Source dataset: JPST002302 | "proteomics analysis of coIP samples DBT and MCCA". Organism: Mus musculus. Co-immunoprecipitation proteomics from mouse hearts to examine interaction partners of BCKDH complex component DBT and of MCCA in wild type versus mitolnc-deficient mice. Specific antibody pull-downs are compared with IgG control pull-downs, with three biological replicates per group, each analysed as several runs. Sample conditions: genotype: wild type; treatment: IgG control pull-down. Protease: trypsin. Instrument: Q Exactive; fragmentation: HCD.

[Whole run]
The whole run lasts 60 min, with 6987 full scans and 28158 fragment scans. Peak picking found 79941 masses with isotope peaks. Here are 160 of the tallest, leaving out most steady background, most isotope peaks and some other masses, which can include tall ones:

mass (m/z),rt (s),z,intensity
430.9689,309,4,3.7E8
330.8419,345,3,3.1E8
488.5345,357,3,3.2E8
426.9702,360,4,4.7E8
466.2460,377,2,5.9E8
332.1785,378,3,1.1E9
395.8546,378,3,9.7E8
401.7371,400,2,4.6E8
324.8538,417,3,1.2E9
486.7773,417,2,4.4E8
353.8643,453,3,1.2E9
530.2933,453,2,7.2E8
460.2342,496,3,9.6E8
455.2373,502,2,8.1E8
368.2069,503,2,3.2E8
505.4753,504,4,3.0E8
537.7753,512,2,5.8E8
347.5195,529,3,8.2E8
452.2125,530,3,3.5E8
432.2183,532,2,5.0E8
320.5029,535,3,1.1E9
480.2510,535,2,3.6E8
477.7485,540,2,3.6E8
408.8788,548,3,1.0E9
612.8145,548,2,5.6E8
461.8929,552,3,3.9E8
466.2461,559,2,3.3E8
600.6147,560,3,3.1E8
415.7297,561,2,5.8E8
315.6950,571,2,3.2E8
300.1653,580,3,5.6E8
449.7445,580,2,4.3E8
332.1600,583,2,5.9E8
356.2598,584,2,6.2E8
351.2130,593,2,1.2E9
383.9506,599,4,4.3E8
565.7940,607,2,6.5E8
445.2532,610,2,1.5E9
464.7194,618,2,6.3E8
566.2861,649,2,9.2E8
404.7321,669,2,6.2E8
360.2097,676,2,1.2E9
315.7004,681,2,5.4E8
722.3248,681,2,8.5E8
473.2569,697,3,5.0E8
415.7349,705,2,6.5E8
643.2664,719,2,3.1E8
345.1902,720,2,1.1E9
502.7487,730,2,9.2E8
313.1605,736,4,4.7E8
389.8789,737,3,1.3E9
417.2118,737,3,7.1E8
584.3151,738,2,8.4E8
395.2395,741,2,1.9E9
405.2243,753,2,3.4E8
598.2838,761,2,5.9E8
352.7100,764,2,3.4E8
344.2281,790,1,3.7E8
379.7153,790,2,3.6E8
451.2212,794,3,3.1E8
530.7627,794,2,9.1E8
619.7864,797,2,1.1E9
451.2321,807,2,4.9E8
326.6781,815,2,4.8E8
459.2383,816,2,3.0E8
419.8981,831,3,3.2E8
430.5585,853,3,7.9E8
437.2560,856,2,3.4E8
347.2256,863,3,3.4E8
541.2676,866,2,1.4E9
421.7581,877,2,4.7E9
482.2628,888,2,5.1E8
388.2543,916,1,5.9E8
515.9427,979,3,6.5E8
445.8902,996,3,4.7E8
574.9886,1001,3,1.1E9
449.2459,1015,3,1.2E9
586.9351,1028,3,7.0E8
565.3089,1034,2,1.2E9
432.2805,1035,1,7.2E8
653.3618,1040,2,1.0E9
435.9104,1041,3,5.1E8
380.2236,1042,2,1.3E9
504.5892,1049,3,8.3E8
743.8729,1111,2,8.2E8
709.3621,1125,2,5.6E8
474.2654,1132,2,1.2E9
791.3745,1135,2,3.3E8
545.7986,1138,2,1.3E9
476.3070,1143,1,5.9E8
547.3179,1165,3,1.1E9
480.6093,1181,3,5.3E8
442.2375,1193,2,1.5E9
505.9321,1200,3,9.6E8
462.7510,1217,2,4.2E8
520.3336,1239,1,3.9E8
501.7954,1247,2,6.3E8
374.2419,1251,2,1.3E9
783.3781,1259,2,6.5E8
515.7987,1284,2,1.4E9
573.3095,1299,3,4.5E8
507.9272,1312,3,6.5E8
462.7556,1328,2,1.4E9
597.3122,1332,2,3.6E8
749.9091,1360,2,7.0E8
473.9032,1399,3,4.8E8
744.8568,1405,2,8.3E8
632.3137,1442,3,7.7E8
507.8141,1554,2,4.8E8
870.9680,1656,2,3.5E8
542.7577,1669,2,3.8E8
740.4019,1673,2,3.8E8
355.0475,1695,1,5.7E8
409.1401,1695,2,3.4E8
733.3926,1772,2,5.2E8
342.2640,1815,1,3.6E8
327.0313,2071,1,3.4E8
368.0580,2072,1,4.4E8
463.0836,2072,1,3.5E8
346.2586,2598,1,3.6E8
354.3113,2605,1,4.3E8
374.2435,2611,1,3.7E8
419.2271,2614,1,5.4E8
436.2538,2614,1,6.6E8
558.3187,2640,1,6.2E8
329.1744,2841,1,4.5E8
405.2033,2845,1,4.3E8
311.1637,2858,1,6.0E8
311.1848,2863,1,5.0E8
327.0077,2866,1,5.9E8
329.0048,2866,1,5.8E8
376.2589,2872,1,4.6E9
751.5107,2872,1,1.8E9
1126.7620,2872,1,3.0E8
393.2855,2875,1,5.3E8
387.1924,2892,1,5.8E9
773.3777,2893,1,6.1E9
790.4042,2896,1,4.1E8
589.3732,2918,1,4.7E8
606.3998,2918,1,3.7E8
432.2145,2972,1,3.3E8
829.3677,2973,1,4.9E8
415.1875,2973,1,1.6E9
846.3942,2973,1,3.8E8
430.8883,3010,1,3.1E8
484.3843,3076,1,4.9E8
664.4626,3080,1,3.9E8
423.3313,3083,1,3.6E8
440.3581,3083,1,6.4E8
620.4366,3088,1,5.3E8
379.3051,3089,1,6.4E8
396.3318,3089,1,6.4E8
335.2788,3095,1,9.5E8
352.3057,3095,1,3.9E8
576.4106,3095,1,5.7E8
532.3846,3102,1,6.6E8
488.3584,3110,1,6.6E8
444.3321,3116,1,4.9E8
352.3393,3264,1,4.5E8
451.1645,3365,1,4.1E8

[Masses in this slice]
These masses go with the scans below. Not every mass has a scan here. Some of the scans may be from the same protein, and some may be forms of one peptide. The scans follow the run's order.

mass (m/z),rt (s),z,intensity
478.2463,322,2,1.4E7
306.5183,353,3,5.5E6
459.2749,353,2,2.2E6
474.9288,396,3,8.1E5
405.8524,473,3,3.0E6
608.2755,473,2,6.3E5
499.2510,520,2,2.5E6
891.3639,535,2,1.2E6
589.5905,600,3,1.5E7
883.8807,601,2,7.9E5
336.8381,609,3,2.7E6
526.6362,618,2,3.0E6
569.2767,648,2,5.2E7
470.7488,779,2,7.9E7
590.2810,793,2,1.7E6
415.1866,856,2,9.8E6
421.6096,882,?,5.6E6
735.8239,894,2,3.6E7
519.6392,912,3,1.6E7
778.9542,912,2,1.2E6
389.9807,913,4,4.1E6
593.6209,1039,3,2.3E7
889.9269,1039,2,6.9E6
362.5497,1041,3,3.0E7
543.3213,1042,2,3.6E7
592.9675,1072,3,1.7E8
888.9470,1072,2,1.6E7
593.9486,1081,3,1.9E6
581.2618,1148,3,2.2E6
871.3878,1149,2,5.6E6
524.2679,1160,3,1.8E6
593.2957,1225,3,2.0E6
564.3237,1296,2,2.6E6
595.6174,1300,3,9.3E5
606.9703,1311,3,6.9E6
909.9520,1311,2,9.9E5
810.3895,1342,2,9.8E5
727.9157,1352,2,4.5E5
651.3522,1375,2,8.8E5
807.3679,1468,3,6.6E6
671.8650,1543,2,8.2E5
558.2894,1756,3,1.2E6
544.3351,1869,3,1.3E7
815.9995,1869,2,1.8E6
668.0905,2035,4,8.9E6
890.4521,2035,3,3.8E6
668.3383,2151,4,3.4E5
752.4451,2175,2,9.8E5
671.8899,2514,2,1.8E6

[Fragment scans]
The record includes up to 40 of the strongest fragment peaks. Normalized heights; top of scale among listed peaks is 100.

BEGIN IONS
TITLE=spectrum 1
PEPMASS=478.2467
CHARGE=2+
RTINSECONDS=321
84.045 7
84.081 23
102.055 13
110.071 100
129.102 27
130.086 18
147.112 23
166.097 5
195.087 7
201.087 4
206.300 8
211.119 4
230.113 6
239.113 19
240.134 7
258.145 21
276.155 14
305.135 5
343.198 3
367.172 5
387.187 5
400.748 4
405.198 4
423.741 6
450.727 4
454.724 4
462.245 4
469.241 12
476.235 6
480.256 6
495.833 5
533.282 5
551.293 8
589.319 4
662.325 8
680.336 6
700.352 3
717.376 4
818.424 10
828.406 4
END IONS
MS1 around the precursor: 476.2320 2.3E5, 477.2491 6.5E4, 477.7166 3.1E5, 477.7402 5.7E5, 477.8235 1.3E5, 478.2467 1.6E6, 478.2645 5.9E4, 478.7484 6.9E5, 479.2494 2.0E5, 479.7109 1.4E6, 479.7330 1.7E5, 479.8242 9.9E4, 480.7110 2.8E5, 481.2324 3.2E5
Proposed peptides:
  HTQLAEEK: very strong, 99%
Protein: Myosin-11 (Myh11, O08638)
Peak annotations:
84.045 → imm E-H2O
84.081 → imm K-NH3
102.055 → imm E
110.071 → imm H
129.102 → y1-H2O
130.086 → y1-NH3
147.112 → y1
201.087 → AE internal
211.119 → a2
230.113 → TQ internal
239.113 → b2
258.145 → y2-H2O
276.155 → y2
343.198 → TQL internal
367.172 → b3
387.187 → y3-H2O
405.198 → y3
462.245 → b4-H2O
469.241 → precursor-H2O^2+
476.235 → y4
480.256 → b4
533.282 → b5-H2O
551.293 → b5
589.319 → y5
662.325 → b6-H2O
680.336 → b6
700.352 → y6-NH3
717.376 → y6
818.424 → y7

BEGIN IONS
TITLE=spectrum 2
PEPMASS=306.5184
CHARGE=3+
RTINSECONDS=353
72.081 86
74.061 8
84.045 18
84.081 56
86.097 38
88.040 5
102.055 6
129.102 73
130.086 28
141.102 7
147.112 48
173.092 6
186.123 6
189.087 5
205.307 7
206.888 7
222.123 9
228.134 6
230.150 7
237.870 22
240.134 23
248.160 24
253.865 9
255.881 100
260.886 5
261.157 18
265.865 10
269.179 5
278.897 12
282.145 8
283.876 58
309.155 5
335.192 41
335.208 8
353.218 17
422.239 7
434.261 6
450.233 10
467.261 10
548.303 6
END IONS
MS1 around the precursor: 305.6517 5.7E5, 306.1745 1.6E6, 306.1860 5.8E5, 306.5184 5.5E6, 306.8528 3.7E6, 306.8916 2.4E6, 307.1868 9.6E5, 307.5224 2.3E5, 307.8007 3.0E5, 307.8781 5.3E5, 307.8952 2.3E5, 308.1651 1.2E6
Proposed peptides:
  QKLNVSTK: very strong, 99%
Protein: Myosin-11 (Myh11, O08638)
Peak annotations:
72.081 → imm V
74.061 → y1^2+
84.045 → imm Q-NH3
84.081 → imm K-NH3
86.097 → imm L/I
129.102 → y1-H2O
130.086 → y1-NH3
147.112 → y1
189.087 → ST internal
228.134 → LN internal
230.150 → y2-H2O
240.134 → b2-NH3
248.160 → y2
335.192 → y3
353.218 → b3-NH3
434.261 → y4
467.261 → b4-NH3
548.303 → y5

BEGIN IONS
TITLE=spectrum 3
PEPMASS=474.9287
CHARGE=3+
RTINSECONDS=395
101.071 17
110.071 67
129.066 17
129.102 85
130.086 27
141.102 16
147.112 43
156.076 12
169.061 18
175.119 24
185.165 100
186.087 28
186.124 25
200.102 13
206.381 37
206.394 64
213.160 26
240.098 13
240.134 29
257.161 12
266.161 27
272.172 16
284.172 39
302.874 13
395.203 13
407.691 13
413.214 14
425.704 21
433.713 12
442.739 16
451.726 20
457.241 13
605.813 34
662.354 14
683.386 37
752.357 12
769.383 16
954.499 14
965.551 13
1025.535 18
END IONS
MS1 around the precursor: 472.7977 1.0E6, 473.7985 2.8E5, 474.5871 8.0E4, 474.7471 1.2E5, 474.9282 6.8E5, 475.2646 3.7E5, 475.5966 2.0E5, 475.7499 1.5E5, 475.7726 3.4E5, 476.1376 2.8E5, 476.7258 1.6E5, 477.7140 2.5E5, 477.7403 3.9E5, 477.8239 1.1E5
Proposed peptides:
  VLGQAK(cam)QEVEHK: strong, 90%
Protein: Myosin-11 (Myh11, O08638)
Peak annotations:
101.071 → imm Q
110.071 → imm H
129.102 → y1-H2O
130.086 → y1-NH3
147.112 → y1
185.165 → a2
186.087 → GQ internal
200.102 → QA internal
213.160 → b2
257.161 → AK(cam) internal
266.161 → y2-H2O
284.172 → y2
395.203 → y3-H2O
413.214 → y3
605.813 → y10^2+
662.354 → y11^2+
752.357 → y6-NH3
769.383 → y6
954.499 → y7
1025.535 → y8

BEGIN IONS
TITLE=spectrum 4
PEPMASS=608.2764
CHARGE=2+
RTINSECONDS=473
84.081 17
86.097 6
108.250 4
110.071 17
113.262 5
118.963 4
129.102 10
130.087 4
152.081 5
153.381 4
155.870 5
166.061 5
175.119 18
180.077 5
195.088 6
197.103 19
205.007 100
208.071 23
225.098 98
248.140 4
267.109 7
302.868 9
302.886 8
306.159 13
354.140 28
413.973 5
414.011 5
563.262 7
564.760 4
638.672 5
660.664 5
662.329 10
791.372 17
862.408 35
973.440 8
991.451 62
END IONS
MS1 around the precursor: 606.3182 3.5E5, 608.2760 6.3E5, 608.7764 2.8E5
Proposed peptides:
  SHEAQ(deam)VQEMR: very strong, 99%
Protein: Myosin-11 (Myh11, O08638)
Peak annotations:
110.071 → imm H
175.119 → y1
197.103 → a2
225.098 → b2
267.109 → HE internal
306.159 → y2
354.140 → b3
563.262 → y4
564.760 → y9^2+
662.329 → y5
791.372 → y6
862.408 → y7
973.440 → y8-H2O
991.451 → y8

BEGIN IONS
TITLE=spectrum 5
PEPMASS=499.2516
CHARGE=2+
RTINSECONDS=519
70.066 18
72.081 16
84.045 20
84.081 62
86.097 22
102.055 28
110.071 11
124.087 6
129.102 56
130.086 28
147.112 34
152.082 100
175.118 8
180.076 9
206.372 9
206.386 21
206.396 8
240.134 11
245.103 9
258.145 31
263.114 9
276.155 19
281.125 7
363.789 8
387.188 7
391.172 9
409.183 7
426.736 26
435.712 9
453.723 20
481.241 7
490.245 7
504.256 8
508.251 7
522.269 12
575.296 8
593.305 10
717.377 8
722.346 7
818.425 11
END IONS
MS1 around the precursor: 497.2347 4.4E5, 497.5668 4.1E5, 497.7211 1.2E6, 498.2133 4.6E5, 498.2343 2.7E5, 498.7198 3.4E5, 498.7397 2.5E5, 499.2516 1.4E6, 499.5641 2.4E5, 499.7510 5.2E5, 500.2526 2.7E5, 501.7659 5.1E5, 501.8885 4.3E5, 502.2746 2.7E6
Against scan 1, this peptide measures about 42.01 Da heavier. Shared peaks include that scan's y1, y2, y6 and y7. Moved by the same mass: that scan's b2 to 281.125, b3 to 409.183, b4 to 522.269, b5 to 593.305, b6 to 722.346.
Proposed peptides:
  (ac)-HTQLAEEK: strong, 85%
Protein: Myosin-11 (Myh11, O08638)
Peak annotations:
84.045 → imm E-H2O
84.081 → imm K-NH3
86.097 → imm L/I
102.055 → imm E
110.071 → imm H
129.102 → y1-H2O
130.086 → y1-NH3
147.112 → y1
152.082 → a1
180.076 → b1
258.145 → y2-H2O
263.114 → b2-H2O
276.155 → y2
281.125 → b2
387.188 → y3-H2O
391.172 → b3-H2O
409.183 → b3
490.245 → precursor-H2O^2+
504.256 → b4-H2O
522.269 → b4
575.296 → b5-H2O
593.305 → b5
717.377 → y6
722.346 → b6
818.425 → y7

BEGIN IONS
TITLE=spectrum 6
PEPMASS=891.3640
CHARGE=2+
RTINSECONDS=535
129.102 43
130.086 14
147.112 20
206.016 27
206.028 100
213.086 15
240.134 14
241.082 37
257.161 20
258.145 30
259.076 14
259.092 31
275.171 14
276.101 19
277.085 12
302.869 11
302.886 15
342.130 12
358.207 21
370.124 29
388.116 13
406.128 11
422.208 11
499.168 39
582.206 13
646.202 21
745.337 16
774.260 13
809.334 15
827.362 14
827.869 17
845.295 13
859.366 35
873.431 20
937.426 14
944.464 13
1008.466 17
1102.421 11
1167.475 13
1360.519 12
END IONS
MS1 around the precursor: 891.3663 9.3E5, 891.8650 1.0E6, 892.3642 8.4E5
Proposed peptides:
  (pyro)-QEEEM(ox)QAKEEEM(ox)QK: very strong, 99%
Protein: Myosin-11 (Myh11, O08638)
Peak annotations:
129.102 → y1-H2O
130.086 → y1-NH3
147.112 → y1
213.086 → a2
241.082 → b2
257.161 → y2-H2O
258.145 → y2-NH3
259.076 → EM(ox)-H2O internal
259.092 → EE internal
275.171 → y2
276.101 → M(ox)Q internal
277.085 → EM(ox) internal
342.130 → a3
358.207 → y3-CH4SO
370.124 → b3
388.116 → EEM(ox)-H2O internal
406.128 → EEM(ox) internal
422.208 → y3
499.168 → b4
582.206 → b5-CH4SO
646.202 → b5
745.337 → y6-CH4SO
774.260 → b6
809.334 → y6
845.295 → b7
859.366 → precursor-CH4SO^2+
873.431 → y7-CH4SO
937.426 → y7
944.464 → y8-CH4SO
1008.466 → y8
1167.475 → b10-CH4SO
1360.519 → b11

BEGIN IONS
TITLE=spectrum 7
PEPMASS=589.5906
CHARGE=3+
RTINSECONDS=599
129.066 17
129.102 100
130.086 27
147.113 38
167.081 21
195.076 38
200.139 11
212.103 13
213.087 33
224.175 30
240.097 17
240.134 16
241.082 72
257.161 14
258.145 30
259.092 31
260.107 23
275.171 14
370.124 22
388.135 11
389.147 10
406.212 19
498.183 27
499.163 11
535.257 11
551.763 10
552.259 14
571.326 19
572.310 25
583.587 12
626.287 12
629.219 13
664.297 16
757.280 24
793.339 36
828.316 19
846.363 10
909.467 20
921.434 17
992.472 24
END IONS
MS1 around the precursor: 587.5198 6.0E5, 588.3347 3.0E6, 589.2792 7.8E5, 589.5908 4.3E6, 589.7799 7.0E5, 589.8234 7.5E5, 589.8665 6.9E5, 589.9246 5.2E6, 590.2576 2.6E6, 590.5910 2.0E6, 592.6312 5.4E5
Proposed peptides:
  QEEEMQAKEEEMQK: very strong, 99%
Protein: Myosin-11 (Myh11, O08638)
Peak annotations:
129.102 → y1-H2O
130.086 → y1-NH3
147.113 → y1
200.139 → AK internal
240.097 → b2-H2O
241.082 → b2-NH3
257.161 → y2-H2O
258.145 → y2-NH3
259.092 → EE internal
260.107 → MQ internal
275.171 → y2
370.124 → b3-NH3
388.135 → EEE internal
389.147 → EMQ internal
406.212 → y3
498.183 → b4-H2O
499.163 → b4-NH3
535.257 → y4
551.763 → y9-H2O^2+
552.259 → y9-NH3^2+
583.587 → precursor-H2O^3+
626.287 → y10^2+
629.219 → b5-H2O
664.297 → y5
757.280 → b6-H2O
793.339 → y6
828.316 → b7-H2O
921.434 → y7
992.472 → y8

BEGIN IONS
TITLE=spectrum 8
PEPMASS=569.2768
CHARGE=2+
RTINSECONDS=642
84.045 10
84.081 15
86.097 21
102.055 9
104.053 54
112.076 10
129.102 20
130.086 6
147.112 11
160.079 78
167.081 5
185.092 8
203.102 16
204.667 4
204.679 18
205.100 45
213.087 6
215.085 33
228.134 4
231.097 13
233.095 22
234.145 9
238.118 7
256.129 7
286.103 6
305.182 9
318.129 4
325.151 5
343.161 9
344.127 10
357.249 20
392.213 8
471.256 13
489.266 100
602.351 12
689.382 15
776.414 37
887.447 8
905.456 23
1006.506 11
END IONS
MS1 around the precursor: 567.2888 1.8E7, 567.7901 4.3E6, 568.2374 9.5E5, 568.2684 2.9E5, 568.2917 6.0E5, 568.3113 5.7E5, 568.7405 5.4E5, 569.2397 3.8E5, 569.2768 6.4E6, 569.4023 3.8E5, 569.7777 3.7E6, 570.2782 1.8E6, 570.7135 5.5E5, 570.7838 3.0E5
Proposed peptides:
  MTESSLPSASK: very strong, 99%
Protein: Myosin-11 (Myh11, O08638)
Peak annotations:
84.045 → imm E-H2O
84.081 → imm K-NH3
86.097 → imm L/I
102.055 → imm E
104.053 → imm M
129.102 → y1-H2O
130.086 → y1-NH3
147.112 → y1
167.081 → PS-H2O internal
185.092 → PS internal
203.102 → TE-CO internal
205.100 → a2
213.087 → TE-H2O internal
215.085 → b2-H2O
231.097 → TE internal
233.095 → b2
234.145 → y2
238.118 → PSA-H2O internal
256.129 → PSA internal
305.182 → y3
318.129 → TES internal
343.161 → PSAS internal
344.127 → b3-H2O
392.213 → y4
471.256 → y5-H2O
489.266 → y5
602.351 → y6
689.382 → y7
776.414 → y8
887.447 → y9-H2O
905.456 → y9
1006.506 → y10

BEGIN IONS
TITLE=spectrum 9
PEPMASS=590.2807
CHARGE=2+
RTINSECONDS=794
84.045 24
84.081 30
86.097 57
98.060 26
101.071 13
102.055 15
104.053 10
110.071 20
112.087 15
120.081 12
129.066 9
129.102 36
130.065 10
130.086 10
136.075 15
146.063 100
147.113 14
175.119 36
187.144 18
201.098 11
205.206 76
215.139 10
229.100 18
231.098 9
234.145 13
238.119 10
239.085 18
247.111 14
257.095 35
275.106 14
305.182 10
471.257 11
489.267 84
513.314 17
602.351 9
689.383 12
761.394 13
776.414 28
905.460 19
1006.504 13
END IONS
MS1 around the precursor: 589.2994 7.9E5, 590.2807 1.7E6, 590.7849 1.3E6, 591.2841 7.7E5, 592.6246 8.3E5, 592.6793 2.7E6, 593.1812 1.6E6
Against scan 8, this peptide measures about 42.01 Da heavier. Recurring here: that scan's y2, y3, y5, y6, y7, y8, y9 and y10. Moved by the same mass: scan 8's b2 to 275.106.
Proposed peptides:
  (+26)-M(ox)TESSLPSASK: strong, 90%
Protein: Myosin-11 (Myh11, O08638)
Peak annotations:
84.045 → imm E-H2O
84.081 → imm K-NH3
86.097 → imm L/I
102.055 → imm E
104.053 → imm M
129.102 → y1-H2O
130.086 → y1-NH3
146.063 → a1
147.113 → y1
231.098 → TE internal
234.145 → y2
247.111 → a2
257.095 → b2-H2O
275.106 → b2
305.182 → y3
471.257 → y5-H2O
489.267 → y5
602.351 → y6
689.383 → y7
776.414 → y8
905.460 → y9
1006.504 → y10

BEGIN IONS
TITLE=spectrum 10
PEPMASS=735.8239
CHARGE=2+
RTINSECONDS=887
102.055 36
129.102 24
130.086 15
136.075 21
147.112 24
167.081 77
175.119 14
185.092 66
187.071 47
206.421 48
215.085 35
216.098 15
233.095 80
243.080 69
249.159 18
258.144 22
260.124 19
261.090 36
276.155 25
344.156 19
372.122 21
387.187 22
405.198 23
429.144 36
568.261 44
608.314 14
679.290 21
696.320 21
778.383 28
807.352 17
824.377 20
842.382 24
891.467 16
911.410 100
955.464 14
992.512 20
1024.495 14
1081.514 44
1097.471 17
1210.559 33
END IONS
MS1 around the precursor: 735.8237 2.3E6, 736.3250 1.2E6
Proposed peptides:
  EMEGLSQQYEEK: very strong, 99%
Protein: Myosin-11 (Myh11, O08638)
Peak annotations:
102.055 → a1
129.102 → y1-H2O
130.086 → y1-NH3
136.075 → imm Y
147.112 → y1
187.071 → EG internal
216.098 → SQ internal
233.095 → a2
243.080 → b2-H2O
258.144 → y2-H2O
261.090 → b2
276.155 → y2
344.156 → SQQ internal
372.122 → b3-H2O
387.187 → y3-H2O
405.198 → y3
429.144 → b4-H2O
568.261 → y4
679.290 → y5-NH3
696.320 → y5
807.352 → y6-NH3
824.377 → y6
911.410 → y7
1024.495 → y8
1081.514 → y9
1210.559 → y10

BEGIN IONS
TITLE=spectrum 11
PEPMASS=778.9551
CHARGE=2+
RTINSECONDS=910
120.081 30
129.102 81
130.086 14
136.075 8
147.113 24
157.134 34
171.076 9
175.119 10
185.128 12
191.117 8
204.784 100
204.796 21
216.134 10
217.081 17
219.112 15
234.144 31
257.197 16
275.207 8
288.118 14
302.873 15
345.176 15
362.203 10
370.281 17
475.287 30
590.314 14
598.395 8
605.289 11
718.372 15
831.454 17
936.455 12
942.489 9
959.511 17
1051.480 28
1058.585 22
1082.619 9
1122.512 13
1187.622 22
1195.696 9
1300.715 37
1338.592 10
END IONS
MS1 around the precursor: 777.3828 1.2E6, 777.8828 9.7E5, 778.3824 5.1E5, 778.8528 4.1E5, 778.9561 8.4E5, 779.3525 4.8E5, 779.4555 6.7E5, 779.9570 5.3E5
Proposed peptides:
  KKLEVQLQDLQSK: very strong, 99%
Protein: Myosin-11 (Myh11, O08638)
Peak annotations:
129.102 → y1-H2O
130.086 → y1-NH3
147.113 → y1
216.134 → y2-H2O
234.144 → y2
257.197 → b2
345.176 → y3-NH3
362.203 → y3
370.281 → b3
475.287 → y4
590.314 → y5
598.395 → b5
718.372 → y6
831.454 → y7
942.489 → y8-NH3
959.511 → y8
1058.585 → y9
1082.619 → b9
1187.622 → y10
1195.696 → b10
1300.715 → y11

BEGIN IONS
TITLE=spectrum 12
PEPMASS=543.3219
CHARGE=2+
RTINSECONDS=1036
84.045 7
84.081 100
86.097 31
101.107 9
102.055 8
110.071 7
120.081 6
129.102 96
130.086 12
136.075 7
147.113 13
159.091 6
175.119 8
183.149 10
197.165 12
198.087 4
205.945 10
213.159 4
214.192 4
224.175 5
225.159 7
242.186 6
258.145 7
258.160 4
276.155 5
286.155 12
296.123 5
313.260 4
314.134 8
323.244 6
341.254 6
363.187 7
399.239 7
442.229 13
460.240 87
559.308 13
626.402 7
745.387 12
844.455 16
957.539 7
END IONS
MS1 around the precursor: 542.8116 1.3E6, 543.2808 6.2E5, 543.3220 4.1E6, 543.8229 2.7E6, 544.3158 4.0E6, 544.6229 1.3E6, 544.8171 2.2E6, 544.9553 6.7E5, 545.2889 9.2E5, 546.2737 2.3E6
Proposed peptides:
  KLVWVPSEK: very strong, 99%
Protein: Myosin-11 (Myh11, O08638)
Peak annotations:
84.045 → imm E-H2O
84.081 → imm K-NH3
86.097 → imm L/I
101.107 → a1
102.055 → imm E
129.102 → y1-H2O
130.086 → y1-NH3
147.113 → y1
159.091 → imm W
213.159 → LV internal
214.192 → a2
224.175 → b2-H2O
225.159 → b2-NH3
242.186 → b2
258.145 → y2-H2O
258.160 → VW-CO internal
276.155 → y2
286.155 → VW internal
296.123 → PSE-H2O internal
313.260 → a3
314.134 → PSE internal
323.244 → b3-H2O
341.254 → b3
363.187 → y3
399.239 → LVW internal
442.229 → y4-H2O
460.240 → y4
559.308 → y5
626.402 → b5
745.387 → y6
844.455 → y7
957.539 → y8

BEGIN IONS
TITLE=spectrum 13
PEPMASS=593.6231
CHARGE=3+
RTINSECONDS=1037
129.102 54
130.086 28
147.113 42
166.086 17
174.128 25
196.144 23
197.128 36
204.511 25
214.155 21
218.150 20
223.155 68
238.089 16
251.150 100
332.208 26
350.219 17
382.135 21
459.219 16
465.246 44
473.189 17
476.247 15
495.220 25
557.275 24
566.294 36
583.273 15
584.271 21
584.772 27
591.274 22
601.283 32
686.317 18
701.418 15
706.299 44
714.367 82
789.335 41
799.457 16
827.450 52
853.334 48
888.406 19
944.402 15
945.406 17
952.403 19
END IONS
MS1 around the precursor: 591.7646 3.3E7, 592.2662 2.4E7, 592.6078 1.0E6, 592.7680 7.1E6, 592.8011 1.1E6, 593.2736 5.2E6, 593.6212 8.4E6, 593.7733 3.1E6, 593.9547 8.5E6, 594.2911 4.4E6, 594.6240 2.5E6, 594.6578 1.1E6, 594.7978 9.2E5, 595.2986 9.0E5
Proposed peptides:
  KLEDDILVM(ox)DDQNSK: very strong, 99%
Protein: Myosin-11 (Myh11, O08638)
Peak annotations:
129.102 → y1-H2O
130.086 → y1-NH3
147.113 → y1
166.086 → y3-NH3^2+
459.219 → y4-NH3
473.189 → LEDD internal
476.247 → y4
583.273 → b5-H2O
591.274 → y5
601.283 → b5
706.299 → y6
714.367 → b6
789.335 → y7-CH4SO
799.457 → a7
827.450 → b7
853.334 → y7
888.406 → y8-CH4SO
952.403 → y8

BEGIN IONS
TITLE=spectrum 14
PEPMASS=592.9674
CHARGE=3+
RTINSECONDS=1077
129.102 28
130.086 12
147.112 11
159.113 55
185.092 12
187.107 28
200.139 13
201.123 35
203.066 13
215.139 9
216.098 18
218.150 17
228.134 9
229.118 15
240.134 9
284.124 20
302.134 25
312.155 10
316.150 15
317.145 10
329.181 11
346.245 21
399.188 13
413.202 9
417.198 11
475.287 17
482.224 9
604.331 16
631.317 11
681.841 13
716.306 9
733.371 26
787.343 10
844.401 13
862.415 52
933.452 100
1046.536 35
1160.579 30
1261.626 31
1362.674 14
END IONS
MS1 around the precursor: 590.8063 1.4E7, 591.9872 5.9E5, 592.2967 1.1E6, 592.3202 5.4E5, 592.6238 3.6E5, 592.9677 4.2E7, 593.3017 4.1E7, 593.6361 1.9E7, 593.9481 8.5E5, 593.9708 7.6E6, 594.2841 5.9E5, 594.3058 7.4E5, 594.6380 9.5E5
Proposed peptides:
  VSDLTTNLAEEEEKAK: very strong, 99%
Protein: Myosin-11 (Myh11, O08638)
Peak annotations:
129.102 → y1-H2O
130.086 → y1-NH3
147.112 → y1
159.113 → a2
187.107 → b2
200.139 → y2-H2O
201.123 → y2-NH3
203.066 → SD internal
215.139 → LT internal
216.098 → TN internal
218.150 → y2
228.134 → NL internal
229.118 → DL internal
284.124 → b3-H2O
302.134 → b3
316.150 → SDL internal
317.145 → TTN internal
329.181 → TNL internal
346.245 → y3
417.198 → SDLT internal
475.287 → y4
604.331 → y5
631.317 → y11^2+
681.841 → y12^2+
733.371 → y6
844.401 → y7-H2O
862.415 → y7
933.452 → y8
1046.536 → y9
1160.579 → y10
1261.626 → y11
1362.674 → y12

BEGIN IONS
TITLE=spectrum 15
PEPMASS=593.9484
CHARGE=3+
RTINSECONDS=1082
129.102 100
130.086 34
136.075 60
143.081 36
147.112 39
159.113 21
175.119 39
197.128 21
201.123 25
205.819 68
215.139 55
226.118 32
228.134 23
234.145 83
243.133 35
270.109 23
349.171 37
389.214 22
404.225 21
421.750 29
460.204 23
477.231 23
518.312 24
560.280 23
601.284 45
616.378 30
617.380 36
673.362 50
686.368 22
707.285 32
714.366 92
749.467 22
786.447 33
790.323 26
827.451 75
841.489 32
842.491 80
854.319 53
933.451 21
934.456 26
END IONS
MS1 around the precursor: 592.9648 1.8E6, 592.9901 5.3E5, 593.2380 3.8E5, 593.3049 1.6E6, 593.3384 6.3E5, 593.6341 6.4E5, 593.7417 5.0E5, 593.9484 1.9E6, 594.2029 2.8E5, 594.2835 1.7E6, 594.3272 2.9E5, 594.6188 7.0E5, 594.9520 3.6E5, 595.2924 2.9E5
Relative to scan 13, the neutral mass is about 0.98 Da heavier. Shared peaks include that scan's b5, b6, b7 and y1. Shifted by that mass: that scan's y4 to 477.231, y6 to 707.285, y7 to 854.319.
Proposed peptides:
  KLEDDILVM(ox)DDQN(deam)SK: very strong, 98%
Protein: Myosin-11 (Myh11, O08638)
Peak annotations:
129.102 → y1-H2O
130.086 → y1-NH3
147.112 → y1
234.145 → y2
349.171 → y3
460.204 → y4-NH3
477.231 → y4
601.284 → b5
686.368 → a6
707.285 → y6
714.366 → b6
790.323 → y7-CH4SO
827.451 → b7
854.319 → y7

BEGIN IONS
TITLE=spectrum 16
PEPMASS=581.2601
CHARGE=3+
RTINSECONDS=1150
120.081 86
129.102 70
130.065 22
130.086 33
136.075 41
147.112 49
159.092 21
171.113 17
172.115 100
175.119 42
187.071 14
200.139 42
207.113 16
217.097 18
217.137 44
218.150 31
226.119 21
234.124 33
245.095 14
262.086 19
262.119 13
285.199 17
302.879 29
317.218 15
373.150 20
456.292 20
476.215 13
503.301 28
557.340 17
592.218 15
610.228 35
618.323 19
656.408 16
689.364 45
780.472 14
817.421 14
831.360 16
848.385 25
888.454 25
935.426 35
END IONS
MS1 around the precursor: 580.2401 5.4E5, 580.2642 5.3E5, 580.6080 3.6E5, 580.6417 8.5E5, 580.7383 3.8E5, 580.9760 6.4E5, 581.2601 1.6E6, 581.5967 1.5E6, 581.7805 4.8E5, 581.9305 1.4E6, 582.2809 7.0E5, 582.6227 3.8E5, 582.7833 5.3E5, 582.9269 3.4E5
Proposed peptides:
  NFM(ox)NSPM(ox)AQADWVAK: very strong, 99%
Protein: Myosin-11 (Myh11, O08638)
Peak annotations:
120.081 → imm F
129.102 → y1-H2O
130.086 → y1-NH3
147.112 → y1
159.092 → imm W
171.113 → VA internal
187.071 → AD internal
200.139 → y2-H2O
218.150 → y2
234.124 → a2
245.095 → b2-NH3
262.086 → M(ox)N internal
262.119 → b2
317.218 → y3
373.150 → ADW internal
503.301 → y4
592.218 → b5-H2O
610.228 → b5
618.323 → y5
689.364 → y6
817.421 → y7
888.454 → y8

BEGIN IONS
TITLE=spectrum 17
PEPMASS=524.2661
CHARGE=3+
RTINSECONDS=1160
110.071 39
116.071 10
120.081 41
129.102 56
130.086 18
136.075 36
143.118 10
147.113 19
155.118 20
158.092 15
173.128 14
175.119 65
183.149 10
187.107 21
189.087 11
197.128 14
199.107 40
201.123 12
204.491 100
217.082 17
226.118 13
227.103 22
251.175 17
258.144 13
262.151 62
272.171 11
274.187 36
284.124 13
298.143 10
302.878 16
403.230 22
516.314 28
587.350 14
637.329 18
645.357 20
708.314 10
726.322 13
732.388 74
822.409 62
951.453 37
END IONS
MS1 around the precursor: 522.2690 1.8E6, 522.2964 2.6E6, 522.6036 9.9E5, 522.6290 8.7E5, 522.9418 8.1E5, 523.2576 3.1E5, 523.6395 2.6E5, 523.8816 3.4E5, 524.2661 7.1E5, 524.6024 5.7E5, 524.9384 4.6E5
Proposed peptides:
  (+26)-SKHESMISELEVR: moderate, 80%
Protein: Myosin-11 (Myh11, O08638), if the peptide is right
Peak annotations:
110.071 → imm H
158.092 → y1-NH3
175.119 → y1
274.187 → y2
298.143 → b5^2+
403.230 → y3
516.314 → y4
645.357 → y5
708.314 → b6-H2O
726.322 → b6
732.388 → y6

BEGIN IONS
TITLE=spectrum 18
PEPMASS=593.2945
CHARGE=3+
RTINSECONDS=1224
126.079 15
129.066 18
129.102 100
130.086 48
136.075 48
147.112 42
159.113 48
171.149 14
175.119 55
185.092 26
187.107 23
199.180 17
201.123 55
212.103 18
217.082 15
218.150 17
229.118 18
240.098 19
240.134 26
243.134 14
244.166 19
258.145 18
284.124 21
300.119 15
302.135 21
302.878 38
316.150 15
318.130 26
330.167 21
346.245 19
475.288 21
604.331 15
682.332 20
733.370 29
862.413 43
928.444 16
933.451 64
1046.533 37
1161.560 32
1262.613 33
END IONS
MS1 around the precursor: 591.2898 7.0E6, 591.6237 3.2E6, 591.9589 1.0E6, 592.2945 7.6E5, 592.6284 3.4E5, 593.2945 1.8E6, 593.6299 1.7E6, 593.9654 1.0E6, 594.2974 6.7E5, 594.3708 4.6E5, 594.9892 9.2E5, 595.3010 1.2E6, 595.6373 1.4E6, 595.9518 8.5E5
Relative to scan 14, the neutral mass is about 0.98 Da heavier. Recurring here: that scan's y2, y3, y4, y5, y6, y7, y8 and y9. Shifted by that mass, divided by the ion's charge: scan 14's y10 to 1161.560, y11 to 1262.613, y12^2+ to 682.332.
Proposed peptides:
  VSDLTTN(deam)LAEEEEKAK: very strong, 99%
Protein: Myosin-11 (Myh11, O08638)
Peak annotations:
129.102 → y1-H2O
130.086 → y1-NH3
147.112 → y1
159.113 → a2
187.107 → b2
201.123 → y2-NH3
217.082 → TN(deam) internal
218.150 → y2
229.118 → DL internal
240.134 → EK-H2O internal
258.145 → EK internal
284.124 → b3-H2O
300.119 → TTN(deam)-H2O internal
302.135 → b3
316.150 → SDL internal
318.130 → TTN(deam) internal
330.167 → DLT internal
346.245 → y3
475.288 → y4
604.331 → y5
682.332 → y12^2+
733.370 → y6
862.413 → y7
933.451 → y8
1046.533 → y9
1161.560 → y10
1262.613 → y11

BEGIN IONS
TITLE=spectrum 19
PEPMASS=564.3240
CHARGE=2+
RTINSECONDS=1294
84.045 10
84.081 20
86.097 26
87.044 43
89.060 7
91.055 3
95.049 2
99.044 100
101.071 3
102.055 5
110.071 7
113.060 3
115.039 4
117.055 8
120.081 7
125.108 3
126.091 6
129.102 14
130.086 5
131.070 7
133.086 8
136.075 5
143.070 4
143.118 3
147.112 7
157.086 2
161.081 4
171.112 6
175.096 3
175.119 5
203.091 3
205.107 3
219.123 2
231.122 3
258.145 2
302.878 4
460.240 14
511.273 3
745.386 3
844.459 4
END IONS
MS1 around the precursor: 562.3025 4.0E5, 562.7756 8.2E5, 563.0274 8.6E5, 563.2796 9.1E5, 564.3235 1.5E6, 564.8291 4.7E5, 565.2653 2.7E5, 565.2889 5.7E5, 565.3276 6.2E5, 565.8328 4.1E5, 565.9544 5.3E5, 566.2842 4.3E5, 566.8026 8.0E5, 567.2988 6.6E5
Proposed peptides:
  (ac)-KLVWVPSEK: weak, 40%
  K(ac)LVWVPSEK: very weak, 30%
The doubt is over which residue is modified.
Protein: Myosin-11 (Myh11, O08638), if the peptide is right
Peak annotations under the best match:
84.045 → imm E-H2O
84.081 → imm K-NH3
86.097 → imm L/I
102.055 → imm E
129.102 → y1-H2O
130.086 → y1-NH3
143.118 → a1
147.112 → y1
171.112 → b1
258.145 → y2-H2O
460.240 → y4
745.386 → y6
844.459 → y7

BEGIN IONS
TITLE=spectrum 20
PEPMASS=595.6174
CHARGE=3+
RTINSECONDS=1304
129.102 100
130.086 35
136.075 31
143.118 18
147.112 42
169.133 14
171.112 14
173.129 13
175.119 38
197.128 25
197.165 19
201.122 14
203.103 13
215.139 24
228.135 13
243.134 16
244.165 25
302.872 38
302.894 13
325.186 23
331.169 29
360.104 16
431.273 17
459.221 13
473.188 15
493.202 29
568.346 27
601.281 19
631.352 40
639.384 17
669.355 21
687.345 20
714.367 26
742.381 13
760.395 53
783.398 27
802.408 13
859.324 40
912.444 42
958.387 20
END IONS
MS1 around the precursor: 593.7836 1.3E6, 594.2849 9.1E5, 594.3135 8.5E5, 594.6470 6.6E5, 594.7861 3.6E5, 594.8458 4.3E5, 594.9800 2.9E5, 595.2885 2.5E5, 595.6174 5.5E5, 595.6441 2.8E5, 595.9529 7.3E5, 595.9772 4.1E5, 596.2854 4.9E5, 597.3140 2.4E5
Proposed peptides:
  KLEDDILVMDDQNSK with a sodium ion in place of a proton (+21.982 Da) (unlocalised): weak, 40%
Protein: Myosin-11 (Myh11, O08638), if the peptide is right
Peak annotations:
129.102 → y1-H2O
130.086 → y1-NH3
147.112 → y1
459.221 → y4-NH3
601.281 → b5
714.367 → b6
859.324 → y7
958.387 → y8

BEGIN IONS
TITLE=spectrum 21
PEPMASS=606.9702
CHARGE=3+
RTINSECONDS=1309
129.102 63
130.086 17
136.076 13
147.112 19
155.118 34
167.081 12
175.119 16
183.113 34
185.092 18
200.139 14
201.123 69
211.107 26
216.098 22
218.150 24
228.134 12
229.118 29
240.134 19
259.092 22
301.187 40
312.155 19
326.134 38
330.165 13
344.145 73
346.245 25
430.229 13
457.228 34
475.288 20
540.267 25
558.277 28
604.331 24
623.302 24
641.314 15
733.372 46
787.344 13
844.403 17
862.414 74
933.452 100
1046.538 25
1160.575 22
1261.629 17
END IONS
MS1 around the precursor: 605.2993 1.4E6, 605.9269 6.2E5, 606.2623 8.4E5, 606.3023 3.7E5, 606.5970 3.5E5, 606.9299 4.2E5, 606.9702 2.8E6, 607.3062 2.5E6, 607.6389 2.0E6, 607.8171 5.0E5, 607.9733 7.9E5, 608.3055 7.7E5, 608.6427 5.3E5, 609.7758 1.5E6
Compared with scan 14, this peptide measures about 42.01 Da heavier. The peaks in common include scan 14's y4, y5, y6, y7, y8, y9, y10 and y11. Moved by the same mass: that scan's b2 to 229.118, b3 to 344.145.
Proposed peptides:
  (ac)-VSDLTTNLAEEEEKAK: strong, 90%
Protein: Myosin-11 (Myh11, O08638)
Peak annotations:
129.102 → y1-H2O
130.086 → y1-NH3
147.112 → y1
200.139 → y2-H2O
201.123 → a2
211.107 → b2-H2O
216.098 → TN internal
218.150 → y2
228.134 → NL internal
229.118 → b2
259.092 → EE internal
312.155 → DLT-H2O internal
326.134 → b3-H2O
330.165 → DLT internal
344.145 → b3
346.245 → y3
430.229 → LTTN internal
457.228 → b4
475.288 → y4
540.267 → b5-H2O
558.277 → b5
604.331 → y5
641.314 → b6-H2O
733.372 → y6
844.403 → y7-H2O
862.414 → y7
933.452 → y8
1046.538 → y9
1160.575 → y10
1261.629 → y11

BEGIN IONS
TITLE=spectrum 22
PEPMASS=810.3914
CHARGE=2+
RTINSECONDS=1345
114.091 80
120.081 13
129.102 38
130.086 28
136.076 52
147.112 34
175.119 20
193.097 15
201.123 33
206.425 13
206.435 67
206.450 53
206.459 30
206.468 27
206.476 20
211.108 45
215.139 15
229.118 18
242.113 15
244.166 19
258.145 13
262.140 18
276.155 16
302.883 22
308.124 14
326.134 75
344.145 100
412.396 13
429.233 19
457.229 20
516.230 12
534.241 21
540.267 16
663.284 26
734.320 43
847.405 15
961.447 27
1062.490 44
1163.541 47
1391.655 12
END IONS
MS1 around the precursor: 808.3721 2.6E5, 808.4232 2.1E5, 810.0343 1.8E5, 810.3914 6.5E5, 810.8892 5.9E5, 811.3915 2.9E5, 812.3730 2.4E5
Relative to scan 21, the neutral mass is about 199.12 Da lighter. Shared peaks include scan 21's b2, b3, b4 and y1. Moved by the same mass: scan 21's y6 to 534.241 (y4 here), y7 to 663.284 (y5 here), y8 to 734.320 (y6 here), y9 to 847.405 (y7 here), y10 to 961.447 (y8 here).
Proposed peptides:
  (ac)-VSDLTTNLAEEEEK: strong, 85%
Protein: Myosin-11 (Myh11, O08638)
Peak annotations:
114.091 → a1
129.102 → y1-H2O
130.086 → y1-NH3
147.112 → y1
201.123 → a2
211.108 → b2-H2O
215.139 → LT internal
229.118 → b2
258.145 → y2-H2O
276.155 → y2
326.134 → b3-H2O
344.145 → b3
429.233 → a4
457.229 → b4
516.230 → y4-H2O
534.241 → y4
540.267 → b5-H2O
663.284 → y5
734.320 → y6
847.405 → y7
961.447 → y8
1062.490 → y9
1163.541 → y10
1391.655 → y12

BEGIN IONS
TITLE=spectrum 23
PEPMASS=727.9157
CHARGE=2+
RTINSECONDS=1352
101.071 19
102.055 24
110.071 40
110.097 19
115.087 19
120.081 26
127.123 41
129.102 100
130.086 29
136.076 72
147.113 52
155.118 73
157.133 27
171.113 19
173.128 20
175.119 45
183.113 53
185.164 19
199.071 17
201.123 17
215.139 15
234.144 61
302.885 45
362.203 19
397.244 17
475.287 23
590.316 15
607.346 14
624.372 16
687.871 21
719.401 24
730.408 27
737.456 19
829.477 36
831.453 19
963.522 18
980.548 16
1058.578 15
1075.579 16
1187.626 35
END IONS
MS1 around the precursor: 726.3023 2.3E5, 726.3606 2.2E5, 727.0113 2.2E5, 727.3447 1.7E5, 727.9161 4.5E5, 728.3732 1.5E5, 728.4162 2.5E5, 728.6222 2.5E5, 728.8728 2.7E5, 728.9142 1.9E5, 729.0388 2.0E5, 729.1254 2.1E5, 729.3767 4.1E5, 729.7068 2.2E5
Against scan 11, this peptide measures about 102.08 Da lighter. Shared peaks include scan 11's y1, y2, y3, y4, y5, y7, y9 and y10. Shifted by that mass: scan 11's b2 to 155.118 (b1 here), b9 to 980.548 (b8 here).
Proposed peptides:
  (+26)-KLEVQLQDLQSK: moderate, 80%
Protein: Myosin-11 (Myh11, O08638), if the peptide is right
Peak annotations:
101.071 → imm Q
102.055 → imm E
127.123 → a1
129.102 → y1-H2O
130.086 → y1-NH3
147.113 → y1
155.118 → b1
234.144 → y2
362.203 → y3
397.244 → b3
475.287 → y4
590.316 → y5
607.346 → b5-NH3
624.372 → b5
719.401 → precursor-NH3^2+
737.456 → b6
831.453 → y7
963.522 → b8-NH3
980.548 → b8
1058.578 → y9
1187.626 → y10

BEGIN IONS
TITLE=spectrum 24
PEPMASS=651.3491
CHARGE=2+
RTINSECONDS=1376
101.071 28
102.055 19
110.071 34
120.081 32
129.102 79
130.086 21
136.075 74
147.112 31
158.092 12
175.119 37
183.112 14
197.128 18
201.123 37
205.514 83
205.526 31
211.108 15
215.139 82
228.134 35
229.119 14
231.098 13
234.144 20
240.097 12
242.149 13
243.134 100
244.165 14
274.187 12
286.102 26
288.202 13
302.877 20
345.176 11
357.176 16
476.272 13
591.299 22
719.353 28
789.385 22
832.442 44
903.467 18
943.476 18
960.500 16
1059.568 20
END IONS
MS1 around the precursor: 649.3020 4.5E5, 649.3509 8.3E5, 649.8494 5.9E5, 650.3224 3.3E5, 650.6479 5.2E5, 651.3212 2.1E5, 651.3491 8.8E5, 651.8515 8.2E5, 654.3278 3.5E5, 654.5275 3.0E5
Proposed peptides:
  LEVQLQDLQ(deam)SK: very strong, 98%
Protein: Myosin-11 (Myh11, O08638)
Peak annotations:
101.071 → imm Q
102.055 → imm E
129.102 → y1-H2O
130.086 → y1-NH3
147.112 → y1
215.139 → a2
234.144 → y2
243.134 → b2
345.176 → y3-H2O
357.176 → EVQ internal
476.272 → y4
591.299 → y5
719.353 → y6
832.442 → y7
943.476 → y8-NH3
960.500 → y8
1059.568 → y9

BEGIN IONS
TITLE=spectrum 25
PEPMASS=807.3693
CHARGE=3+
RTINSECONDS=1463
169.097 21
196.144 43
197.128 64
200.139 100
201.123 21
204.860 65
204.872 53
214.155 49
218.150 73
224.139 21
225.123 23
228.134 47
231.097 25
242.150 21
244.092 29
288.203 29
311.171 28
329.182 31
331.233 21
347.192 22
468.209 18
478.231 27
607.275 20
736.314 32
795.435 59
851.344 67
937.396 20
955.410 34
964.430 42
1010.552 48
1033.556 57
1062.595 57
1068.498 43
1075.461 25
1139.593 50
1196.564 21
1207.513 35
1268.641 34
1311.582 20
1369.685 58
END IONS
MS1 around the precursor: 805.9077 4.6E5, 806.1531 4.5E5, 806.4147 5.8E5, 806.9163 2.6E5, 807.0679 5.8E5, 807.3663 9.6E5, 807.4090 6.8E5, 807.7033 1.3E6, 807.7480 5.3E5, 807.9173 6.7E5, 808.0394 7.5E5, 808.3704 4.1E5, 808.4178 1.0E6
Proposed peptides:
  QLEDERNSLQDQLDEEMEAK: strong, 90%
Protein: Myosin-11 (Myh11, O08638)
Peak annotations:
200.139 → y2-H2O
201.123 → y2-NH3
214.155 → a2
218.150 → y2
224.139 → b2-H2O
225.123 → b2-NH3
242.150 → b2
244.092 → QD internal
329.182 → y3-H2O
347.192 → y3
468.209 → b4-H2O
478.231 → y4
607.275 → y5
736.314 → y6
851.344 → y7
955.410 → b8-NH3
964.430 → y8
1068.498 → b9-NH3
1075.461 → y9-NH3
1207.513 → y10
1311.582 → b11-NH3

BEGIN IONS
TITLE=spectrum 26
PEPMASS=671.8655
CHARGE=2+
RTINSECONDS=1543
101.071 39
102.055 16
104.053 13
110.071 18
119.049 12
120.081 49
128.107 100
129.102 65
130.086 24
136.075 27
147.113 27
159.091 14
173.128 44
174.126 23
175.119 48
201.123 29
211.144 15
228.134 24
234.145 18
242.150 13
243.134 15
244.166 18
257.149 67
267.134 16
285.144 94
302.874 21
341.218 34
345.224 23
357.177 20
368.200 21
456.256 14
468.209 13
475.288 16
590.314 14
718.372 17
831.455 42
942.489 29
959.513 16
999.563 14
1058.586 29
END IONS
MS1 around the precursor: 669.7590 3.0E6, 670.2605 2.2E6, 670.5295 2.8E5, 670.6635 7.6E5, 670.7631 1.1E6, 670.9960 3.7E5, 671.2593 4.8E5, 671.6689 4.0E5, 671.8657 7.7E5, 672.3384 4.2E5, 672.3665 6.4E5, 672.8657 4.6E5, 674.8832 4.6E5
Against scan 11, this peptide measures about 214.18 Da lighter. Recurring here: that scan's y1, y2, y4, y5, y6, y7, y8 and y9.
Proposed peptides:
  (ac)-LEVQLQDLQSK: moderate, 70%
Protein: Myosin-11 (Myh11, O08638), if the peptide is right
Peak annotations:
101.071 → imm Q
102.055 → imm E
128.107 → a1
129.102 → y1-H2O
130.086 → y1-NH3
147.113 → y1
228.134 → VQ internal
234.145 → y2
242.150 → QL internal
257.149 → a2
267.134 → b2-H2O
285.144 → b2
341.218 → VQL internal
357.177 → EVQ internal
475.288 → y4
590.314 → y5
718.372 → y6
831.455 → y7
942.489 → y8-NH3
959.513 → y8
1058.586 → y9

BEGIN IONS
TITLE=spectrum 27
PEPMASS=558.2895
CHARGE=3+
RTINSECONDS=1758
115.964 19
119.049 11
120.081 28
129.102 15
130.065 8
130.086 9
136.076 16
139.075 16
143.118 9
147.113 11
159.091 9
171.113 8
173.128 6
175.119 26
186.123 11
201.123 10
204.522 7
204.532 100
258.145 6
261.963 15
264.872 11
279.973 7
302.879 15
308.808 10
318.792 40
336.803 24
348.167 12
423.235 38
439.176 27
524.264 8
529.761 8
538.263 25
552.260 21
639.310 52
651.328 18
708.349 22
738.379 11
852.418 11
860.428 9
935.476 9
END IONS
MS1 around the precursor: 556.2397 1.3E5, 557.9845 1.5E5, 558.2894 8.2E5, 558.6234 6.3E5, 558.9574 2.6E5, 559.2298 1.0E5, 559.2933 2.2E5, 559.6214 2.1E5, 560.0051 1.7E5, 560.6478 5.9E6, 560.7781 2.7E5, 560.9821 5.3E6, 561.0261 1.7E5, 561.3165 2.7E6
Proposed peptides:
  (ac)-VC(cam)HLVGINVTDFTR: strong, 85%
Protein: Myosin-11 (Myh11, O08638)
Peak annotations:
120.081 → imm F
175.119 → y1
423.235 → y3
439.176 → b3
524.264 → a4
538.263 → y4
552.260 → b4
639.310 → y5
651.328 → b5
708.349 → b6
738.379 → y6
852.418 → y7
935.476 → b8

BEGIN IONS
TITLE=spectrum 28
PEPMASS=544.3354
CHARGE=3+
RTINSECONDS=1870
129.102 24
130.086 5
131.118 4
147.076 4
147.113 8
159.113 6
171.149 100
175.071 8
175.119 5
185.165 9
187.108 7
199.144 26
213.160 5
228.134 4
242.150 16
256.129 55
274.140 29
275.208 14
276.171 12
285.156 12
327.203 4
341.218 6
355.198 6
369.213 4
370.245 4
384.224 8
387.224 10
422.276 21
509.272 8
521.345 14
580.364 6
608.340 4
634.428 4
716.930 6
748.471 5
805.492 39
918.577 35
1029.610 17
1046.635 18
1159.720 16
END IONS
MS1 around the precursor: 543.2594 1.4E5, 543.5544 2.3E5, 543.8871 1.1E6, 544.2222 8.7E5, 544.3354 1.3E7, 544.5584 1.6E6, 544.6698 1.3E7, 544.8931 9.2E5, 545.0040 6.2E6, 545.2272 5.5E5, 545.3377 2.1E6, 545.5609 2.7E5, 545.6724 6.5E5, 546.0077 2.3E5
Proposed peptides:
  VVSSVLQLGNIVFKK: very strong, 99%
Protein: Myosin-11 (Myh11, O08638)
Peak annotations:
129.102 → y1-H2O
130.086 → y1-NH3
147.076 → SS-CO internal
147.113 → y1
159.113 → VS-CO internal
171.149 → a2
175.071 → SS internal
185.165 → VL-CO internal
187.108 → VS internal
199.144 → b2
213.160 → VL internal
228.134 → NI internal
242.150 → LQ internal
256.129 → VSS-H2O internal
274.140 → VSS internal
275.208 → y2
276.171 → FK internal
285.156 → LGN internal
327.203 → NIV internal
341.218 → VLQ internal
355.198 → b4-H2O
384.224 → GNIV internal
387.224 → SSVL internal
422.276 → y3
521.345 → y4
580.364 → y10^2+
634.428 → y5
716.930 → y13^2+
748.471 → y6
805.492 → y7
918.577 → y8
1029.610 → y9-NH3
1046.635 → y9
1159.720 → y10

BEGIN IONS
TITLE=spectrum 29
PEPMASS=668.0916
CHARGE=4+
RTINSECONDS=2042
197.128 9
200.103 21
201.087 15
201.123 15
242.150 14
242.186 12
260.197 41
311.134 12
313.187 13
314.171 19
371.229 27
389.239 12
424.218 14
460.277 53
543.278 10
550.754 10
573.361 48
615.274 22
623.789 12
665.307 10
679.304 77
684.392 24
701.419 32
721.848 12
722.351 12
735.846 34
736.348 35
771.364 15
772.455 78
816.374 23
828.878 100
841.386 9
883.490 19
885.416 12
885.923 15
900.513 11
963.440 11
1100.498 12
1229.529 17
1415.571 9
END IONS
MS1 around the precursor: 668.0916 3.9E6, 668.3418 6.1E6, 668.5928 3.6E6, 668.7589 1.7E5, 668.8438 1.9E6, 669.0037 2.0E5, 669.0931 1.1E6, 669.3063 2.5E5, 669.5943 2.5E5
Proposed peptides:
  KLEGDASDFHEQIADLQAQIAELK: very strong, 99%
Protein: Myosin-11 (Myh11, O08638)
Peak annotations:
200.103 → QA internal
201.087 → AE internal
242.150 → QI internal
242.186 → b2
260.197 → y2
313.187 → QIA internal
314.171 → IAE internal
371.229 → b3
389.239 → y3
460.277 → y4
543.278 → b5
550.754 → b10^2+
573.361 → y5
615.274 → b11^2+
679.304 → b12^2+
684.392 → y6-NH3
701.419 → y6
735.846 → b13^2+
736.348 → b13^2+ M+1
771.364 → b14^2+
772.455 → y7
816.374 → b8
828.878 → b15^2+
883.490 → y8-NH3
885.416 → b16^2+
885.923 → b16^2+ M+1
900.513 → y8
963.440 → b9
1100.498 → b10

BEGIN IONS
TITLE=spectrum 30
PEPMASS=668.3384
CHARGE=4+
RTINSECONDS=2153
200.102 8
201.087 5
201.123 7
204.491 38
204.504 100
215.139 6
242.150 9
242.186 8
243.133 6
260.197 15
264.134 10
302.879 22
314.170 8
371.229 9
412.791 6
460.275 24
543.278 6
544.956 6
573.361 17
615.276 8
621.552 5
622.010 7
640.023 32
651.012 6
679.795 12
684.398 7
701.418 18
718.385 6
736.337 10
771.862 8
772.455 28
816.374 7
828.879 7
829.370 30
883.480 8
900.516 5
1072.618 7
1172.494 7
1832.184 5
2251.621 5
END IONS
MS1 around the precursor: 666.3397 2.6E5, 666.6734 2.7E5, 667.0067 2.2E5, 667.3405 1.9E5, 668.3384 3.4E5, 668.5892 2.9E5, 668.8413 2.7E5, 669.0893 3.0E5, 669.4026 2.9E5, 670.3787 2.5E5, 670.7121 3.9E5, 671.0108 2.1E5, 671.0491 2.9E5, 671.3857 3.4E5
Against scan 29, the neutral mass is about 0.99 Da heavier. Recurring here: scan 29's b8, b11^2+, y2, y4, y5, y6, y7 and y8. Shifted by that mass, divided by the ion's charge: scan 29's b12^2+ to 679.795, b13^2+ to 736.337, b14^2+ to 771.862, b15^2+ to 829.370.
Proposed peptides:
  KLEGDASDFHEQ(deam)IADLQAQIAELK: very strong, 98%
Protein: Myosin-11 (Myh11, O08638)
Peak annotations:
200.102 → QA internal
201.087 → AE internal
215.139 → LE-CO internal
242.150 → LQ internal
242.186 → b2
243.133 → LE internal
260.197 → y2
314.170 → Q(deam)IA internal
371.229 → b3
460.275 → y4
543.278 → b5
573.361 → y5
615.276 → b11^2+
679.795 → b12^2+
684.398 → y6-NH3
701.418 → y6
736.337 → b13^2+
771.862 → b14^2+
772.455 → y7
816.374 → b8
829.370 → b15^2+
883.480 → y8-NH3
900.516 → y8

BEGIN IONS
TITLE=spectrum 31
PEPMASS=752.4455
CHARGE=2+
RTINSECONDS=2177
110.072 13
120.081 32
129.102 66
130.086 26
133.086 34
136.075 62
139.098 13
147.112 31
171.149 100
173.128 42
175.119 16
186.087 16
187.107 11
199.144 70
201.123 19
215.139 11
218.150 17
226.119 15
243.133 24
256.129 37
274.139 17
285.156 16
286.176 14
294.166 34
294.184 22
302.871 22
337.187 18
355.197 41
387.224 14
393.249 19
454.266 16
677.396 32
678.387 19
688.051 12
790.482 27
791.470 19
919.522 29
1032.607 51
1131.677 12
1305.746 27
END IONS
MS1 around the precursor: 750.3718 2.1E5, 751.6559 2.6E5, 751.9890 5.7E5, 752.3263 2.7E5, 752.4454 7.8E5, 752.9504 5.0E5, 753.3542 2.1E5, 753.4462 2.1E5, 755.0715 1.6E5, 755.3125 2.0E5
Relative to scan 28, this peptide measures about 127.11 Da lighter. Recurring here: that scan's b2 and y1. Shifted by that mass: scan 28's y9 to 919.522 (y8 here), y10 to 1032.607 (y9 here).
Proposed peptides:
  VVSSVLQ(deam)LGNIVFK: strong, 85%
  VVSSVLQLGN(deam)IVFK: very weak, 10%
The doubt is over which residue is modified.
Protein: Myosin-11 (Myh11, O08638)
Peak annotations under the best match:
120.081 → imm F
129.102 → y1-H2O
130.086 → y1-NH3
147.112 → y1
171.149 → a2
187.107 → VS internal
199.144 → b2
215.139 → LQ(deam)-CO internal
243.133 → LQ(deam) internal
256.129 → VSS-H2O internal
274.139 → VSS internal
285.156 → LGN internal
286.176 → b3
294.184 → y2
355.197 → b4-H2O
387.224 → SSVL internal
393.249 → y3
454.266 → b5-H2O
677.396 → y6
790.482 → y7
919.522 → y8
1032.607 → y9
1131.677 → y10
1305.746 → y12

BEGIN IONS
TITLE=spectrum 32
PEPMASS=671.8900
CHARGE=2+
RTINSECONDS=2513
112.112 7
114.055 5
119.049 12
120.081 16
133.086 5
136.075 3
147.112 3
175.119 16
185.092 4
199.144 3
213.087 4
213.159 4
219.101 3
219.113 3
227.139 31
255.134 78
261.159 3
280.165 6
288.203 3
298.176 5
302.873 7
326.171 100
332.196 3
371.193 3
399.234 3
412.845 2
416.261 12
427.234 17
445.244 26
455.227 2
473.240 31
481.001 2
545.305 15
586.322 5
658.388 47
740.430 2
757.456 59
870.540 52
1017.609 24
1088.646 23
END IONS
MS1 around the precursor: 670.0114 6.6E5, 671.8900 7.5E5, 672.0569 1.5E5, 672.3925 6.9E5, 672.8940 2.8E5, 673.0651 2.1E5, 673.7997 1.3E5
Proposed peptides:
  (+26)-LDAFLVLEQLR: strong, 85%
Protein: Myosin-11 (Myh11, O08638)
Peak annotations:
112.112 → a1
120.081 → imm F
175.119 → y1
213.159 → LV internal
219.113 → AF internal
227.139 → a2
255.134 → b2
261.159 → FL internal
288.203 → y2
298.176 → a3
326.171 → b3
332.196 → AFL internal
371.193 → LEQ internal
399.234 → y3-NH3
416.261 → y3
445.244 → a4
455.227 → b4-H2O
473.240 → b4
545.305 → y4
586.322 → b5
658.388 → y5
740.430 → y6-NH3
757.456 → y6
870.540 → y7
1017.609 → y8
1088.646 → y9

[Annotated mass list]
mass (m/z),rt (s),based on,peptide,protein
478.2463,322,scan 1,HTQLAEEK,Myh11
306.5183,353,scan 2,QKLNVSTK,Myh11
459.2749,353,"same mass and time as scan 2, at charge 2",QKLNVSTK,Myh11
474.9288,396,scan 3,VLGQAK(cam)QEVEHK,Myh11
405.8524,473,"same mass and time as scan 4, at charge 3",SHEAQ(deam)VQEMR,Myh11
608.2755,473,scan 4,SHEAQ(deam)VQEMR,Myh11
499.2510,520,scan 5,(ac)-HTQLAEEK,Myh11
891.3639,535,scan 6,(pyro)-QEEEM(ox)QAKEEEM(ox)QK,Myh11
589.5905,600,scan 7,QEEEMQAKEEEMQK,Myh11
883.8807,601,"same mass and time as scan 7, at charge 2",QEEEMQAKEEEMQK,Myh11
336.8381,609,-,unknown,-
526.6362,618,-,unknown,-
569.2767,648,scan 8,MTESSLPSASK,Myh11
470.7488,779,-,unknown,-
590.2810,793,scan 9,(+26)-M(ox)TESSLPSASK,Myh11
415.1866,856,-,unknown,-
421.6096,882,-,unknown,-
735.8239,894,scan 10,EMEGLSQQYEEK,Myh11
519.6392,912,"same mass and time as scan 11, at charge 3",KKLEVQLQDLQSK,Myh11
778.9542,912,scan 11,KKLEVQLQDLQSK,Myh11
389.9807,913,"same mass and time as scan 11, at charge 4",KKLEVQLQDLQSK,Myh11
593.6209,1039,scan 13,KLEDDILVM(ox)DDQNSK,Myh11
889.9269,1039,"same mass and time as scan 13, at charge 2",KLEDDILVM(ox)DDQNSK,Myh11
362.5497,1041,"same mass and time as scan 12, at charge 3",KLVWVPSEK,Myh11
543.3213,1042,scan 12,KLVWVPSEK,Myh11
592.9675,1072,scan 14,VSDLTTNLAEEEEKAK,Myh11
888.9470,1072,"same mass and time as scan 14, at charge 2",VSDLTTNLAEEEEKAK,Myh11
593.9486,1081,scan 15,KLEDDILVM(ox)DDQN(deam)SK,Myh11
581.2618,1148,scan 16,NFM(ox)NSPM(ox)AQADWVAK,Myh11
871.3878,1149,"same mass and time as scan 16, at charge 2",NFM(ox)NSPM(ox)AQADWVAK,Myh11
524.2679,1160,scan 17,(+26)-SKHESMISELEVR (uncertain),"Myh11, if the peptide is right"
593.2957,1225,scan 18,VSDLTTN(deam)LAEEEEKAK,Myh11
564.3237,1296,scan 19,(ac)-KLVWVPSEK (only a guess),"Myh11, if the peptide is right"
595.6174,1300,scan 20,KLEDDILVMDDQNSK with a sodium ion in place of a proton (+21.982 Da); the site is not settled (only a guess),"Myh11, if the peptide is right"
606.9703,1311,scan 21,(ac)-VSDLTTNLAEEEEKAK,Myh11
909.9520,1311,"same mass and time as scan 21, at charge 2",(ac)-VSDLTTNLAEEEEKAK,Myh11
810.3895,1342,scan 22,(ac)-VSDLTTNLAEEEEK,Myh11
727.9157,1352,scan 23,(+26)-KLEVQLQDLQSK (uncertain),"Myh11, if the peptide is right"
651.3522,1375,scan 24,LEVQLQDLQ(deam)SK,Myh11
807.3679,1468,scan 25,QLEDERNSLQDQLDEEMEAK,Myh11
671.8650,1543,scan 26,(ac)-LEVQLQDLQSK (uncertain),"Myh11, if the peptide is right"
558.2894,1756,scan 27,(ac)-VC(cam)HLVGINVTDFTR,Myh11
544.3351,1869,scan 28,VVSSVLQLGNIVFKK,Myh11
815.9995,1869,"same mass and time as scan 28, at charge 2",VVSSVLQLGNIVFKK,Myh11
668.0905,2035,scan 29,KLEGDASDFHEQIADLQAQIAELK,Myh11
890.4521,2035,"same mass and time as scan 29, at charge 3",KLEGDASDFHEQIADLQAQIAELK,Myh11
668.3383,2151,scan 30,KLEGDASDFHEQ(deam)IADLQAQIAELK,Myh11
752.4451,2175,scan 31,VVSSVLQ(deam)LGNIVFK (site uncertain),Myh11
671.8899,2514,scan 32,(+26)-LDAFLVLEQLR,Myh11

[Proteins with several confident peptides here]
- Scans 1, 2, 3, 4, 5, 6, 7, 8, 9, 10, 11, 12, 13, 14, 15, 16, 18, 21, 22, 24, 25, 27, 28, 29, 30, 31 and 32: 20 peptides of Myosin-11 (Myh11, O08638). These scans cover residues 19-42, 349-363, 381-394, 634-644, 690-700, 850-863, 882-889, 982-996, 1008-1023, 1059-1082, 1189-1198, 1242-1253, 1255-1267, 1330-1337, 1340-1359 and 1400-1411 of its 1972 residues. Scans 17, 19, 20, 23 and 26 may belong here too.